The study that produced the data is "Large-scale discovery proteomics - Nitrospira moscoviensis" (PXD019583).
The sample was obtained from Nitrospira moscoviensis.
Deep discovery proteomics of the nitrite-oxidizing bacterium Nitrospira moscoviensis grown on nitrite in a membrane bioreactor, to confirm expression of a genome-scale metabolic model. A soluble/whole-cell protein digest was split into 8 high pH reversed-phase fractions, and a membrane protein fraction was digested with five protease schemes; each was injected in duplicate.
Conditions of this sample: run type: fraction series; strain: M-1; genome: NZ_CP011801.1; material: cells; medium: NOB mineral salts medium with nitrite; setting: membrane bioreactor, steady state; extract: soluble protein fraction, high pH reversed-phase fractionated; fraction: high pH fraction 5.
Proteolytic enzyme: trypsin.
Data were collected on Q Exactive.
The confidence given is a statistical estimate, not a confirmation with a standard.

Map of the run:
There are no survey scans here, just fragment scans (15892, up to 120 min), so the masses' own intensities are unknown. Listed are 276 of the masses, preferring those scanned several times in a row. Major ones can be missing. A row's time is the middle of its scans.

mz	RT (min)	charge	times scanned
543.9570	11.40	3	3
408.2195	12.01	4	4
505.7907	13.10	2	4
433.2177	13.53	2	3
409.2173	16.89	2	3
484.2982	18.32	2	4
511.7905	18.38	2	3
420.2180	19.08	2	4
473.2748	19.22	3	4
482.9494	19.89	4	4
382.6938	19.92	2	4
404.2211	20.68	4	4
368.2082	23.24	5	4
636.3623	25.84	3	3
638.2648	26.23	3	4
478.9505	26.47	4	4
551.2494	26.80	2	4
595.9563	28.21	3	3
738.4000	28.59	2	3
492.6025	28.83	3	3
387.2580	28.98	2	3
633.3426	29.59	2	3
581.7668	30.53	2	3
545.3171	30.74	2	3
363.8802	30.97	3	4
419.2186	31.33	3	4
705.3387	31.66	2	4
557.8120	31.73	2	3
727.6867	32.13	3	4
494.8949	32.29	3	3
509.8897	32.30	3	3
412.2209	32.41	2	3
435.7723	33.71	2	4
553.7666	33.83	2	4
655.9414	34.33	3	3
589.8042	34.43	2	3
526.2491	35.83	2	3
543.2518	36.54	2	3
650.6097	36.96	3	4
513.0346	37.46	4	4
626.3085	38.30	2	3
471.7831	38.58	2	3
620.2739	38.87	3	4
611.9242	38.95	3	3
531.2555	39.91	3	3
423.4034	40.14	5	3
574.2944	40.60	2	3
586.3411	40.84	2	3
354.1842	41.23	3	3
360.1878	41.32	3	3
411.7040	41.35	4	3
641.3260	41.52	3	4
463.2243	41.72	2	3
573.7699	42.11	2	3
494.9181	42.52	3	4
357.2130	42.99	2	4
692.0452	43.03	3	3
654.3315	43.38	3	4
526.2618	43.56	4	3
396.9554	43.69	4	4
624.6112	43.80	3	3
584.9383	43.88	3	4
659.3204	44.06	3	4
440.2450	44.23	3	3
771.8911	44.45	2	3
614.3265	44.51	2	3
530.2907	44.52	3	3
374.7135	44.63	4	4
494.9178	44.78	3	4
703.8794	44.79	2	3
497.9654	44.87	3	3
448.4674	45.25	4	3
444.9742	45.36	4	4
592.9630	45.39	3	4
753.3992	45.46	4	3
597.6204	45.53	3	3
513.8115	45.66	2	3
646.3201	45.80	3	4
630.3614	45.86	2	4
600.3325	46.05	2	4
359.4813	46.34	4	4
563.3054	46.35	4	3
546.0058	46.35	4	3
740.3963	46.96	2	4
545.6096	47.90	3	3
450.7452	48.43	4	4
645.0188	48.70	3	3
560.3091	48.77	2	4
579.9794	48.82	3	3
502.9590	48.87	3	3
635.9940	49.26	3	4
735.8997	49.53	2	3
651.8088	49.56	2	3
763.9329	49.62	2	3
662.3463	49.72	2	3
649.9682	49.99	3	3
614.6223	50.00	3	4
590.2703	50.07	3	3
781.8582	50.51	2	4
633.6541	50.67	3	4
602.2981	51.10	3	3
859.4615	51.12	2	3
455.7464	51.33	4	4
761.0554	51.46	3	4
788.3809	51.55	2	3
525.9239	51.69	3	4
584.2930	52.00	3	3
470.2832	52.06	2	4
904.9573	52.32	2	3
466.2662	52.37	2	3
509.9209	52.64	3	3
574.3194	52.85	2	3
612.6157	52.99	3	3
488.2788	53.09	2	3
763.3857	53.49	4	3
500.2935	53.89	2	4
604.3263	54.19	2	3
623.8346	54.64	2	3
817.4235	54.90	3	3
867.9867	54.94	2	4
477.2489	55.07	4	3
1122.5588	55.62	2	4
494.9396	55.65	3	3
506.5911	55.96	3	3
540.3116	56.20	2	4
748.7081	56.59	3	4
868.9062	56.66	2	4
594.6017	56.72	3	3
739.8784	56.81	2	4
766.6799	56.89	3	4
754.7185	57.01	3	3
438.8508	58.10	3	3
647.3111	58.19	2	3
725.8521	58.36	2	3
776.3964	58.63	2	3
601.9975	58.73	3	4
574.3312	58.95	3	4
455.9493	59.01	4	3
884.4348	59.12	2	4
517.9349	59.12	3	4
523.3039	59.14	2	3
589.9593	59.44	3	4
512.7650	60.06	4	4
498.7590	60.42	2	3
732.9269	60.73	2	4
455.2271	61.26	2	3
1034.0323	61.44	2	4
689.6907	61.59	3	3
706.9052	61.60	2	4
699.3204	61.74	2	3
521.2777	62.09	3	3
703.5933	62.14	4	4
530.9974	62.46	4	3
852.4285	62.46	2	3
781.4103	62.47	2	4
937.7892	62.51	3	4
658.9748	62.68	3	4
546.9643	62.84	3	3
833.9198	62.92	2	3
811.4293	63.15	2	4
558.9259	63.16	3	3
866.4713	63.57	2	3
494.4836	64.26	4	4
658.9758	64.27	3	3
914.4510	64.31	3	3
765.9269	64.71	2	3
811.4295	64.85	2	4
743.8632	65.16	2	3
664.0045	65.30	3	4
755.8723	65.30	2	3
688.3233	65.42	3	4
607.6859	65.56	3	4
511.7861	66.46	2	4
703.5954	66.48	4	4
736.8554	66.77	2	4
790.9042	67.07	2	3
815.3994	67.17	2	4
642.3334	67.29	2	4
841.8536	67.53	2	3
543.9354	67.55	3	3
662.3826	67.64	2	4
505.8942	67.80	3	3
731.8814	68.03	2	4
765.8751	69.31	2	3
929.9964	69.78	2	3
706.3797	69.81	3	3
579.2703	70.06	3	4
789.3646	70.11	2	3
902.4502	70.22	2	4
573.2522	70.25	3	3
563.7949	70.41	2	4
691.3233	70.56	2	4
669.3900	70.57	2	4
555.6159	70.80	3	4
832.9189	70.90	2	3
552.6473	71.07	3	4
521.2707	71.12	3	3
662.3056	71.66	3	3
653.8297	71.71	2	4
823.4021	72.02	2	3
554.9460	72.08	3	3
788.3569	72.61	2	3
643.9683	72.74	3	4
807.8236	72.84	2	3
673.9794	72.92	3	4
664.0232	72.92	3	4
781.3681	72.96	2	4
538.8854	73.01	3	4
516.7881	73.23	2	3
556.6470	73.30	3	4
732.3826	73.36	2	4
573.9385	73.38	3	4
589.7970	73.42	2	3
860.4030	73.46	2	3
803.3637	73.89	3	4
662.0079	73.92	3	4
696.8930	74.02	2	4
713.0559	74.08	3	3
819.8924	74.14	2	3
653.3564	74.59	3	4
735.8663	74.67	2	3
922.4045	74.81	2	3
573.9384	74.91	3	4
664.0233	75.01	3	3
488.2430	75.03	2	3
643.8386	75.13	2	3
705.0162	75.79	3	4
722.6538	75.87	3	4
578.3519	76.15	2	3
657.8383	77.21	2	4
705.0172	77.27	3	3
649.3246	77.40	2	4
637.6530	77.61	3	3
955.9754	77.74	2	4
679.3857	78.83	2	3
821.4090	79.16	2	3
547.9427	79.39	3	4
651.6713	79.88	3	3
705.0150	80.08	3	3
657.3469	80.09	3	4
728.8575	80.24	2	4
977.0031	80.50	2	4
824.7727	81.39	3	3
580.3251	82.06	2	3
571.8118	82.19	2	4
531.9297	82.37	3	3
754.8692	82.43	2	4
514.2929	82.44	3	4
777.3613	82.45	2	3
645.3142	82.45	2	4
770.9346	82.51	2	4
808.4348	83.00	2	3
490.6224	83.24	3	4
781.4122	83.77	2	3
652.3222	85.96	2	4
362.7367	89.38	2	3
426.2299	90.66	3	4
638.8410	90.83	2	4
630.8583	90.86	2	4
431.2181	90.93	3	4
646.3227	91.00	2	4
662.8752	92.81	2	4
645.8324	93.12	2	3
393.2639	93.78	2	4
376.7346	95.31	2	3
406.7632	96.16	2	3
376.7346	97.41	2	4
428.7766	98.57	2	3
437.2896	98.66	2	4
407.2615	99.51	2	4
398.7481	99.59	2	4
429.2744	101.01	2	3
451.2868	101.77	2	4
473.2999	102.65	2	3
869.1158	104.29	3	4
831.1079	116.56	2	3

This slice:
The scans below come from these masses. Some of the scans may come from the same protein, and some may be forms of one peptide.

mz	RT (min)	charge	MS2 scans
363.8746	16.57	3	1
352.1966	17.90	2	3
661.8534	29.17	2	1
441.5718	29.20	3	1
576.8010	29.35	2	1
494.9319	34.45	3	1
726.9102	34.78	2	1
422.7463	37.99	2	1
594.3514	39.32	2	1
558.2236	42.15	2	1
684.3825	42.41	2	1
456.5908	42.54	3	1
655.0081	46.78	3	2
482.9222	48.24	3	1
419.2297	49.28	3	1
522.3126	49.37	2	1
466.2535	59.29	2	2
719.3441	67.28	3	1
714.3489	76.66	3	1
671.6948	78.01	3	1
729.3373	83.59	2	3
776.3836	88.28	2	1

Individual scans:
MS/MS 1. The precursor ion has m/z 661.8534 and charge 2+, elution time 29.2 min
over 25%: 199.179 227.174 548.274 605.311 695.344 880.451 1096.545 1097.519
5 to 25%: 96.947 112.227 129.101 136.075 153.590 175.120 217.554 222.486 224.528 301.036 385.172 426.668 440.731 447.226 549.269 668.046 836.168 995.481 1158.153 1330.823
Assignments:
175.120,y1 +R
447.226,y4 +GQS
548.274,y5 +T
695.344,y6 +F
880.451,y7 +K[Carbamidomethyl]
440.731,y7(2+)
995.481,y8 +D
1096.545,y9 +T
605.311,y10(2+) +I
227.174,b2 +II
199.179,a2
Match: IITDK[Carbamidomethyl]FTGQSR
P(correct): 75%
Alternative assignments: another sequence or form 25%

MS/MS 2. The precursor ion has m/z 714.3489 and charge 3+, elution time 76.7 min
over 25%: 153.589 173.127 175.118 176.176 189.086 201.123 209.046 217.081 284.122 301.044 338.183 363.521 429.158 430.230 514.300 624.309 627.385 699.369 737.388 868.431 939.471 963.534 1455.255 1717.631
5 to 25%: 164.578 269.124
Assignments:
175.118,y1 +R
338.183,y2 +Y
624.309,y5 +NTA
737.388,y6 +L
868.431,y7 +M
939.471,y8 +A
217.081,b2 +SE
429.158,b4-H2O
189.086,a2
173.127,int(IS-CO)
201.123,int(IS)
Match: SETEQAISLGNAAMLNTAYR via the M+1 peak
P(correct): 90%

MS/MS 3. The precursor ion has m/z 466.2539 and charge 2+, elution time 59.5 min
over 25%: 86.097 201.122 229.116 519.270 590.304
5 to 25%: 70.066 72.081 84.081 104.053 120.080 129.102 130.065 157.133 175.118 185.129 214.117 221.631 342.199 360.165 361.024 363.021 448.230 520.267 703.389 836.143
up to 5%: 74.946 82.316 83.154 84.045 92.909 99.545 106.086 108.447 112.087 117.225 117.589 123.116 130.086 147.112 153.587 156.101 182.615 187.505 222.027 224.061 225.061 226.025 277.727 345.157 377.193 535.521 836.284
Assignments:
175.118,y1 +R
377.193,y3 +MA
448.230,y4 +A
519.270,y5 +A
590.304,y6 +A
703.389,y7 +L
229.116,b2 +DL
342.199,b3 +L
360.165,y3-NH3
201.122,a2
157.133,int(LA-CO)
185.129,int(LA)
214.117,int(AAA)
345.157,int(AAAM)
86.097,Imm-L/I
104.053,Imm-M
112.087,Imm-R-NH3
Match: DLLAAAMAR
P(correct): 99%

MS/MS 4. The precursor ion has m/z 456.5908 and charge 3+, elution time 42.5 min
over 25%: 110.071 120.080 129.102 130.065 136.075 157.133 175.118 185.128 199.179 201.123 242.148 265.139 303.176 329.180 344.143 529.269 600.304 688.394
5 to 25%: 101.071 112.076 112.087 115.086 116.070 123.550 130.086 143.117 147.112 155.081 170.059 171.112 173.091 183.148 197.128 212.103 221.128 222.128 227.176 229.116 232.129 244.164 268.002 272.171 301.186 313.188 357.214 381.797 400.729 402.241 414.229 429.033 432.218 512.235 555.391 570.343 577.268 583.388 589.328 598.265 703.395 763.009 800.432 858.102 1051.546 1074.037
Assignments:
175.118,y1 +R
303.176,y2 +Q
432.218,y3 +E
529.269,y4 +P
265.139,y4(2+)
600.304,y5 +A
185.128,b2 +IA
357.214,b4 +TA
157.133,a2
242.148,int(AVA)
313.188,int(AVAA)
101.071,Imm-Q
112.087,Imm-R-NH3
Match: IATAVAAGLAPEQR
P(correct): 99%

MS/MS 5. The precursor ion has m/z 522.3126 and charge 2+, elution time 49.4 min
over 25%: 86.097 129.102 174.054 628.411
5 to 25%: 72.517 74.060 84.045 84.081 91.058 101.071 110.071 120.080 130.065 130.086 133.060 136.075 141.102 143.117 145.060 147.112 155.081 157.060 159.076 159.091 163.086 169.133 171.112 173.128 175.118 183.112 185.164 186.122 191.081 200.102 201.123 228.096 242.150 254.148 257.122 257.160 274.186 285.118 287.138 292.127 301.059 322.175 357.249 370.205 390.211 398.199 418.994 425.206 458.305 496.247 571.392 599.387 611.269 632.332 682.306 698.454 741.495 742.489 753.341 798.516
Assignments:
175.118,y1 +R
274.186,y2 +V
458.305,y4 +AI
571.392,y5 +L
628.411,y6 +G
741.495,y7 +L
798.516,y8 +G
145.060,b2 +SG
257.160,y2-NH3
228.096,b3-H2O
285.118,b4-H2O
398.199,b5-H2O
242.150,int(GLA)
74.060,Imm-T
86.097,Imm-L/I
Match: SGTGLGLAIVR
P(correct): 99%

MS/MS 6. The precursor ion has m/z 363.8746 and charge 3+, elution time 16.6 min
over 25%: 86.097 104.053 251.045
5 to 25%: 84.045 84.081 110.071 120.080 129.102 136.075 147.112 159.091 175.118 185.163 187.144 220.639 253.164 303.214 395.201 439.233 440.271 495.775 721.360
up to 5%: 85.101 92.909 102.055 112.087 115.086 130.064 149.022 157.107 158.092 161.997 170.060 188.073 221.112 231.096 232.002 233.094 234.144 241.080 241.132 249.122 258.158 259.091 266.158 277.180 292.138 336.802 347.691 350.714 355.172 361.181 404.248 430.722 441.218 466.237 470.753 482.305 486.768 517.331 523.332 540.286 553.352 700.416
Assignments:
175.118,y1 +R
395.201,y3 +GY
466.237,y4 +A
721.360,y7 +PGT
361.181,y7(2+)
439.233,y8(2+) +R
495.775,y9(2+) +I
523.332,b5
157.107,y1-H2O
158.092,y1-NH3
430.722,y8-NH3(2+)
486.768,y9-H2O(2+)
253.164,b5-H2O(2+)
185.163,a2
86.097,Imm-L/I
112.087,Imm-R-NH3
136.075,Imm-Y
Match: VIRPGTAGYR
P(correct): 99%

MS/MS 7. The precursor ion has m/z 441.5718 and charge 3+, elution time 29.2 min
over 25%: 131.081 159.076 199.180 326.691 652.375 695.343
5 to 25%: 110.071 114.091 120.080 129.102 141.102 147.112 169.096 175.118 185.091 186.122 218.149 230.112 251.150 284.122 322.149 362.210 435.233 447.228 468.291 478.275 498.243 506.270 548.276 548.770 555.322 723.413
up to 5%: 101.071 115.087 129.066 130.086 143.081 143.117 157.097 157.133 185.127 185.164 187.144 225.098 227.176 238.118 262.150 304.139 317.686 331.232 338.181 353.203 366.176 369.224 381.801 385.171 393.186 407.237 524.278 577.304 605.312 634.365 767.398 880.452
Assignments:
175.118,y1 +R
262.150,y2 +S
447.228,y4 +GQ
548.276,y5 +T
695.343,y6 +F
880.452,y7 +K[Carbamidomethyl]
498.243,y8(2+) +D
548.770,y9(2+) +T
605.312,y10(2+) +I
227.176,b2 +II
199.180,a2
101.071,Imm-Q
120.080,Imm-F
Match: IITDK[Carbamidomethyl]FTGQSR
P(correct): 70%
Alternative assignments: another sequence or form 30%

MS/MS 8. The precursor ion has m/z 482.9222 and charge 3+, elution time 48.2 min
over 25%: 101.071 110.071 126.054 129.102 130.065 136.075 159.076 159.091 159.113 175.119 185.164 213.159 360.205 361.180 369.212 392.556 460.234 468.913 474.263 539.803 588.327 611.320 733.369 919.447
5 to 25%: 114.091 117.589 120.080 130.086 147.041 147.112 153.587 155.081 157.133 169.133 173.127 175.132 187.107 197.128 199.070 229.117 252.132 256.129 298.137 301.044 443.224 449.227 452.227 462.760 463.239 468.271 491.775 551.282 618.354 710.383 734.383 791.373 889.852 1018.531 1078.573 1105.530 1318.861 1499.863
Assignments:
147.112,y1 +K
618.354,y5
460.234,y7(2+) +WD
1018.531,y8 +V
213.159,b2 +IV
129.102,y1-H2O
130.086,y1-NH3
185.164,a2
159.091,Imm-W
Match: IVESVWDDSLRK
P(correct): 90%
Probable second peptide in the scan: TGLPPGTLVHIGER (3+, m/z 482.94): b2 159.076, y1 175.119, y3 361.180, b4 369.212, y4 474.263, y5 611.320

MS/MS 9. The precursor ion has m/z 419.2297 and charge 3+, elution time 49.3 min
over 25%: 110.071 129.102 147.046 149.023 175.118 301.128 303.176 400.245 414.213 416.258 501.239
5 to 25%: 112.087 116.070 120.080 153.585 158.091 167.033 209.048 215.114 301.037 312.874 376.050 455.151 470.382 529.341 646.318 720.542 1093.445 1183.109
Assignments:
175.118,y1 +R
303.176,y3 +AG
416.258,y4 +L
529.341,y5 +I
301.128,b2 +YH
414.213,b3 +L
501.239,b4 +S
158.091,y1-NH3
215.114,y2-NH3
110.071,Imm-H
112.087,Imm-R-NH3
Match: YHLSPEILAGR
P(correct): 99%

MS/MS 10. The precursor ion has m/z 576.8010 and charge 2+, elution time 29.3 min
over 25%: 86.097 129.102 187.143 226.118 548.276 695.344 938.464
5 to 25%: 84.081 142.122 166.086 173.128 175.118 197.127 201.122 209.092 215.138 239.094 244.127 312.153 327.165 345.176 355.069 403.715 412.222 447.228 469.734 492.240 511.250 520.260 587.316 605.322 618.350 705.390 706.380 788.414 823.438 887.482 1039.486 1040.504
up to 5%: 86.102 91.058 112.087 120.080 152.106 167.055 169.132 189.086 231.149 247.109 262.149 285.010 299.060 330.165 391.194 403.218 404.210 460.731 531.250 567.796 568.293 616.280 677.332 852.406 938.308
Assignments:
175.118,y1 +R
262.149,y2 +S
447.228,y4 +GQ
548.276,y5 +T
695.344,y6 +F
823.438,y7 +K
412.222,y7(2+)
938.464,y8 +D
469.734,y8(2+)
520.260,y9(2+) +T
215.138,b2 +IT
330.165,b3 +D
605.322,b5 +KF
706.380,b6 +T
531.250,y5-NH3
677.332,y6-H2O
403.218,y7-H2O(2+)
460.731,y8-H2O(2+)
511.250,y9-H2O(2+)
197.127,b2-H2O
312.153,b3-H2O
587.316,b5-H2O
345.176,b6-NH3(2+)
187.143,a2
567.796,prec-H2O(2+)
568.293,prec-NH3(2+)
244.127,int(DK)
391.194,int(DKF)
492.240,int(TDKF)
84.081,Imm-K-NH3
86.097,Imm-L/I
112.087,Imm-R-NH3
120.080,Imm-F
Match: ITDKFTGQSR
P(correct): 99%

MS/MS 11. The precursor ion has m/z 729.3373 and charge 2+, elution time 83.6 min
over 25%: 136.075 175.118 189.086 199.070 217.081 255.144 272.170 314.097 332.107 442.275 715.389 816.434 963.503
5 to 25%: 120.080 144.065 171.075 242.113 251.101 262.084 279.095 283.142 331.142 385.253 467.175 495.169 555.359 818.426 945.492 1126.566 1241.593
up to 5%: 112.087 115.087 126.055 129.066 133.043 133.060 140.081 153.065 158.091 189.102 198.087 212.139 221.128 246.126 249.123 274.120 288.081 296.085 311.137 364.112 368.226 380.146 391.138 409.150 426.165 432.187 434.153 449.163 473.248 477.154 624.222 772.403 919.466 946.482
Assignments:
175.118,y1 +R
272.170,y2 +P
385.253,y3 +I
442.275,y4 +G
555.359,y5 +L
715.389,y6 +C[Carbamidomethyl]
816.434,y7 +T
963.503,y8 +F
1126.566,y9 +Y
1241.593,y10 +D
217.081,b2 +DT
332.107,b3 +D
495.169,b4 +Y
158.091,y1-NH3
255.144,y2-NH3
368.226,y3-NH3
945.492,y8-H2O
946.482,y8-NH3
473.248,y8-H2O(2+)
199.070,b2-H2O
314.097,b3-H2O
477.154,b4-H2O
624.222,b5-H2O
189.086,a2
467.175,a4
221.128,int(FT-CO)
246.126,int(C[Carbamidomethyl]L-CO)
249.123,int(FT)
251.101,int(DY-CO)
262.084,int(TC[Carbamidomethyl])
274.120,int(C[Carbamidomethyl]L)
279.095,int(DY)
283.142,int(YF-CO)
311.137,int(YF)
331.142,int(C[Carbamidomethyl]LG)
380.146,int(TDY)
391.138,int(FTC[Carbamidomethyl]-H2O)
409.150,int(FTC[Carbamidomethyl])
426.165,int(DYF)
432.187,int(TC[Carbamidomethyl]LG)
112.087,Imm-R-NH3
120.080,Imm-F
133.043,Imm-C(cam)
136.075,Imm-Y
Match: DTDYFTC[Carbamidomethyl]LGIPR
P(correct): 99%

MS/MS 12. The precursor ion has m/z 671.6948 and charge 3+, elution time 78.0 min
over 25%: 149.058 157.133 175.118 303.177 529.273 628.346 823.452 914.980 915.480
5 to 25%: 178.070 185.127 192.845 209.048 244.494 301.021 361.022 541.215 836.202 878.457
Assignments:
175.118,y1 +R
303.177,y2 +Q
529.273,y4 +PE
628.346,y5 +V
914.980,y15(2+)
185.127,b2 +AI
157.133,a2
915.480,y15(2+) isotope
Match: AIGQELFREDLLVPEQR
P(correct): 90%

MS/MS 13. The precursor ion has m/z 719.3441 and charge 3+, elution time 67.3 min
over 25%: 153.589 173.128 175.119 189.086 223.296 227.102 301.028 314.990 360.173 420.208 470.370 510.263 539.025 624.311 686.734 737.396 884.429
Assignments:
175.119,y1 +R
510.263,y4 +TAY
624.311,y5 +N
737.396,y6 +L
884.429,y7 +M[Oxidation]
189.086,a2
Match: SETEQAISLGNAAM[Oxidation]LNTAYR
P(correct): 90%

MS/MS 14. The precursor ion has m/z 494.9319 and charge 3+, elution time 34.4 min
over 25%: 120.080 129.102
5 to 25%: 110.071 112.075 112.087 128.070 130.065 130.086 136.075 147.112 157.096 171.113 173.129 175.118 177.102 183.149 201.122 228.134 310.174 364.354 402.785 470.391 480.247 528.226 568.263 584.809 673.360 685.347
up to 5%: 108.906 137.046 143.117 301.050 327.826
Assignments:
175.118,y1 +R
584.809,y10(2+)
685.347,y13(2+) +GGS
171.113,b2 +LG
228.134,b3 +G
143.117,a2
112.087,Imm-R-NH3
Match: LGGSPLAC[Carbamidomethyl]AEPVRR
P(correct): 90%

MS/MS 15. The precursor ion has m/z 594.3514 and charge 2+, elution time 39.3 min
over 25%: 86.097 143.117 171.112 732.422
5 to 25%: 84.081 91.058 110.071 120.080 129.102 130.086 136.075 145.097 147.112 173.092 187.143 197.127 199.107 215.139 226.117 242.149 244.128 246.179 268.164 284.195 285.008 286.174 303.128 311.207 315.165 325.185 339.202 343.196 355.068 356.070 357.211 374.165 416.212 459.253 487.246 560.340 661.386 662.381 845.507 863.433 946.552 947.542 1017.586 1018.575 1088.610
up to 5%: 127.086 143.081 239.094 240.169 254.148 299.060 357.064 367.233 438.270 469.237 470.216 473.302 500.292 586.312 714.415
Assignments:
147.112,y1 +K
246.179,y2 +V
473.302,y4 +NL
560.340,y5 +S
661.386,y6 +T
732.422,y7 +A
845.507,y8 +I
946.552,y9 +T
1017.586,y10 +A
171.112,b2 +VA
242.149,b3 +A
343.196,b4 +T
129.102,y1-H2O
130.086,y1-NH3
714.415,y7-H2O
500.292,y10-H2O(2+)
325.185,b4-H2O
438.270,b5-H2O
143.117,a2
143.081,int(AA)
145.097,int(AT-CO)
173.092,int(AT)
187.143,int(TI-CO)
197.127,int(TI-H2O)
215.139,int(TI)
226.117,int(AAT-H2O)
244.128,int(AAT)
268.164,int(ATI-H2O)
286.174,int(ATI)
303.128,int(TSN)
315.165,int(SNL)
357.211,int(AATI)
374.165,int(ATSN)
416.212,int(TSNL)
84.081,Imm-K-NH3
86.097,Imm-L/I
Match: VAATIATSNLVK
P(correct): 99%

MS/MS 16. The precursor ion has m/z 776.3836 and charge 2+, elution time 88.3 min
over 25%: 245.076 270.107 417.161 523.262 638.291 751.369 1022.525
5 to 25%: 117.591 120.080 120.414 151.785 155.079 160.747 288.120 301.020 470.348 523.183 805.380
Assignments:
523.262,y4
638.291,y5 +D
751.369,y6 +I
1022.525,y9 +GTL
288.120,b3 +ATD
417.161,b4 +E
155.079,b2-H2O
270.107,b3-H2O
245.076,int(DE)
120.080,Imm-F
Match: ATDEIGTLIDSFNR
P(correct): 90%

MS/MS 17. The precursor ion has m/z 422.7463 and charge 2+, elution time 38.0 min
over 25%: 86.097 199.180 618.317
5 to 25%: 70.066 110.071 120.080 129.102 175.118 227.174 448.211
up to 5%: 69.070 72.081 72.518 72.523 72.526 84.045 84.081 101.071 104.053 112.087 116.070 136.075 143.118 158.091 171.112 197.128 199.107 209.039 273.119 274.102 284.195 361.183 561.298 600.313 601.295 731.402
Assignments:
175.118,y1 +R
361.183,y3 +AD
448.211,y4 +S
561.298,y5 +L
618.317,y6 +G
731.402,y7 +L
227.174,b2 +IL
284.195,b3 +G
158.091,y1-NH3
273.119,y2-NH3
600.313,y6-H2O
601.295,y6-NH3
199.180,a2
143.118,int(LG-CO)
171.112,int(LG)
274.102,int(SAD)
86.097,Imm-L/I
112.087,Imm-R-NH3
Match: ILGLSADR
P(correct): 99%

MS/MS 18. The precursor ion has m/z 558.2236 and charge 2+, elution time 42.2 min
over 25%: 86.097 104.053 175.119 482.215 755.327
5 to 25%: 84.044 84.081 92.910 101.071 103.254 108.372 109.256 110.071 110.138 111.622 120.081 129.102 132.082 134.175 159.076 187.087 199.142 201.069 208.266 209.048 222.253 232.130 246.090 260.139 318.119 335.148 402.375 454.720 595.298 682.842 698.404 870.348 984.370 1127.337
Assignments:
175.119,y1 +R
335.148,y2 +C[Carbamidomethyl]
482.215,y3 +F
595.298,y4 +I
755.327,y5 +C[Carbamidomethyl]
870.348,y6 +D
246.090,b2 +MN
318.119,y2-NH3
86.097,Imm-L/I
104.053,Imm-M
120.081,Imm-F
Match: MNDC[Carbamidomethyl]IFC[Carbamidomethyl]R
P(correct): 99%

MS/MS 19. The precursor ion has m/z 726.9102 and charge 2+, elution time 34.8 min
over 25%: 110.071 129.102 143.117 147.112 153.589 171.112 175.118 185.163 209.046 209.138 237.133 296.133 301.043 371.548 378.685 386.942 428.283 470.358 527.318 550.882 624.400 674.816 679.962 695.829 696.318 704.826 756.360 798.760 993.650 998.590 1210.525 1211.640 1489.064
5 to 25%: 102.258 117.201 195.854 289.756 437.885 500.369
Assignments: none
Match: not identified

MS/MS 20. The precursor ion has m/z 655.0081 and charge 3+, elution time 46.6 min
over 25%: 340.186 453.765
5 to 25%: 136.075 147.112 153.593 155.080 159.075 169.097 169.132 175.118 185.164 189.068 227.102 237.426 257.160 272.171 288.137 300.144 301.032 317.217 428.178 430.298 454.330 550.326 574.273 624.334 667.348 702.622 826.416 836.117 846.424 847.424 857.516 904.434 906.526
Assignments:
175.118,y1 +R
906.526,y8
453.765,y8(2+)
667.348,y13(2+)
846.424,y17(2+)
159.075,b2 +SA
288.137,int(GMV)
428.178,int(PGSAD)
Match: SALGMVAPGSADPAVPPNRR
P(correct): 90%

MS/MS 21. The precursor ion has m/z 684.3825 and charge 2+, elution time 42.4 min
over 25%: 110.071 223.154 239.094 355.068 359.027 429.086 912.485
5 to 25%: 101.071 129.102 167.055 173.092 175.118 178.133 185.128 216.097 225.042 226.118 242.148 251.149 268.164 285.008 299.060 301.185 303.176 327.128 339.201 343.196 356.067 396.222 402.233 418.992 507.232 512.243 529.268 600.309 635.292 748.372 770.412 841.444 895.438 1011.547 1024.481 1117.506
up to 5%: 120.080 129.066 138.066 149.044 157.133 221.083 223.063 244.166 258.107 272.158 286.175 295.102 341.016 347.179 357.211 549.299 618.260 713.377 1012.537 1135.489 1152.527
Same neutral mass as scan 4, in a different charge state and at about the same time. Recurring here: that scan's b2, b4, y1, y2, y4 and y5.
Assignments:
175.118,y1 +R
303.176,y2 +Q
529.268,y4 +PE
600.309,y5 +A
770.412,y7 +GL
841.444,y8 +A
912.485,y9 +A
1011.547,y10 +V
185.128,b2 +IA
286.175,b3 +T
357.211,b4 +A
512.243,y4-NH3
268.164,b3-H2O
339.201,b4-H2O
157.133,a2
242.148,int(AVA)
272.158,int(TAV)
343.196,int(ATAV)
101.071,Imm-Q
Match: IATAVAAGLAPEQR
P(correct): 99%

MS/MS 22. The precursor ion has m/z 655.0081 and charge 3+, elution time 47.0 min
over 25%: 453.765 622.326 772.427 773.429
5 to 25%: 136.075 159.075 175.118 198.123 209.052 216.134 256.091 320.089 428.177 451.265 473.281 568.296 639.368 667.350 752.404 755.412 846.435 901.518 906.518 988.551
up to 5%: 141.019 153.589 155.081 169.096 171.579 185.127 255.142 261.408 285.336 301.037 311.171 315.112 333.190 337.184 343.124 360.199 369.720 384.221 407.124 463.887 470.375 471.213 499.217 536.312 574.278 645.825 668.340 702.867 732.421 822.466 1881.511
The same precursor as scan 20 and at about the same time. The peaks in common include scan 20's b2, y1, y8, y8(2+), y13(2+) and y17(2+).
Assignments:
175.118,y1 +R
639.368,y5
369.720,y6(2+) +V
906.518,y8 +PA
453.765,y8(2+)
667.350,y13(2+)
702.867,y14(2+) +A
752.404,y15(2+) +V
846.435,y17(2+) +GM
159.075,b2 +SA
311.171,b4-H2O
428.177,int(PGSAD)
Match: SALGMVAPGSADPAVPPNRR
P(correct): 90%

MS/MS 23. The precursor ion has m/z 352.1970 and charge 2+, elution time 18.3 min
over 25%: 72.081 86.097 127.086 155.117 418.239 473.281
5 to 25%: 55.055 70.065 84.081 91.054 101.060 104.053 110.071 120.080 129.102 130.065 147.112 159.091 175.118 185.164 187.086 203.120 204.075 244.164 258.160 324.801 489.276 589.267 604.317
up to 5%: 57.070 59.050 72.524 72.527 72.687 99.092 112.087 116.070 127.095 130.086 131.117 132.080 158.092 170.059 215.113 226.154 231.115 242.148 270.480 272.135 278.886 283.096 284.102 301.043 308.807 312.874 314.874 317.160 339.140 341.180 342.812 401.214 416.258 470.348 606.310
Assignments:
175.118,y1 +R
416.258,y4 +ALG
473.281,y5 +G
604.317,y6 +M
231.115,b2 +VM
158.092,y1-NH3
215.113,y2-NH3
203.120,a2
242.148,int(GAL)
72.081,Imm-V
86.097,Imm-L/I
104.053,Imm-M
112.087,Imm-R-NH3
Match: VMGALGR
P(correct): 90%

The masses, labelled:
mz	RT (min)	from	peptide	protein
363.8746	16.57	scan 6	VIRPGTAGYR	argJ
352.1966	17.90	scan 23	VMGALGR	argJ
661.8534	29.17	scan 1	IITDK[Carbamidomethyl]FTGQSR (uncertain)	rbpA, if the peptide is right
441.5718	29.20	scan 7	IITDK[Carbamidomethyl]FTGQSR (uncertain)	rbpA, if the peptide is right
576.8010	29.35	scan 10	ITDKFTGQSR	rbpA
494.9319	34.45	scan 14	LGGSPLAC[Carbamidomethyl]AEPVRR	DNA 3'-5' helicase (A0A0K2GCJ6)
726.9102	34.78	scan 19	unlabelled	-
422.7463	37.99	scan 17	ILGLSADR	histidine kinase (A0A0K2G9B4)
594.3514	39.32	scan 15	VAATIATSNLVK	argJ
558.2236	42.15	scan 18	MNDC[Carbamidomethyl]IFC[Carbamidomethyl]R	Putative HIT-like protein (A0A0K2G8L1)
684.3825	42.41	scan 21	IATAVAAGLAPEQR	DNA 3'-5' helicase (A0A0K2GCJ6)
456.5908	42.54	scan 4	IATAVAAGLAPEQR	DNA 3'-5' helicase (A0A0K2GCJ6)
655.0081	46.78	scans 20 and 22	SALGMVAPGSADPAVPPNRR	histidine kinase (A0A0K2G9B4)
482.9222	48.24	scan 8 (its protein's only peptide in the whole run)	IVESVWDDSLRK	Glycosyltransferase 2-like domain-containing protein (A0A0K2GGF4) (rests on one peptide)
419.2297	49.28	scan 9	YHLSPEILAGR	DNA 3'-5' helicase (A0A0K2GCJ6)
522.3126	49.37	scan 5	SGTGLGLAIVR	histidine kinase (A0A0K2G9B4)
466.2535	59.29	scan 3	DLLAAAMAR	histidine kinase (A0A0K2G9B4)
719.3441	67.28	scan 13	SETEQAISLGNAAM[Oxidation]LNTAYR	hscB
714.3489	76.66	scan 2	SETEQAISLGNAAMLNTAYR via the M+1 peak	hscB
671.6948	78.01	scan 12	AIGQELFREDLLVPEQR	histidine kinase (A0A0K2G9B4)
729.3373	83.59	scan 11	DTDYFTC[Carbamidomethyl]LGIPR	hscB
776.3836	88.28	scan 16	ATDEIGTLIDSFNR	histidine kinase (A0A0K2G9B4)

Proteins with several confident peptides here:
- Scans 2, 11 and 13: 2 peptides of Co-chaperone protein HscB (Hsc20) (hscB, A0A0K2GIA3). These scans cover residues 44-55 and 84-103 of its 236 residues.
- Scans 3, 5, 12, 16, 17, 20 and 22: 6 peptides of histidine kinase (NITMOv2_1112, A0A0K2G9B4). These scans cover residues 9-28, 188-213, 386-399, 462-469 and 731-741 of its 769 residues.
- Scans 4, 9, 14 and 21: 3 peptides of DNA 3'-5' helicase (NITMOv2_2264, A0A0K2GCJ6). These scans cover residues 106-116, 642-655 and 988-1001 of its 1123 residues.
- Scans 6, 15 and 23: 3 peptides of Arginine biosynthesis bifunctional protein ArgJ (argJ, A0A0K2GBD1). These scans cover residues 242-251, 295-306 and 319-325 of its 401 residues.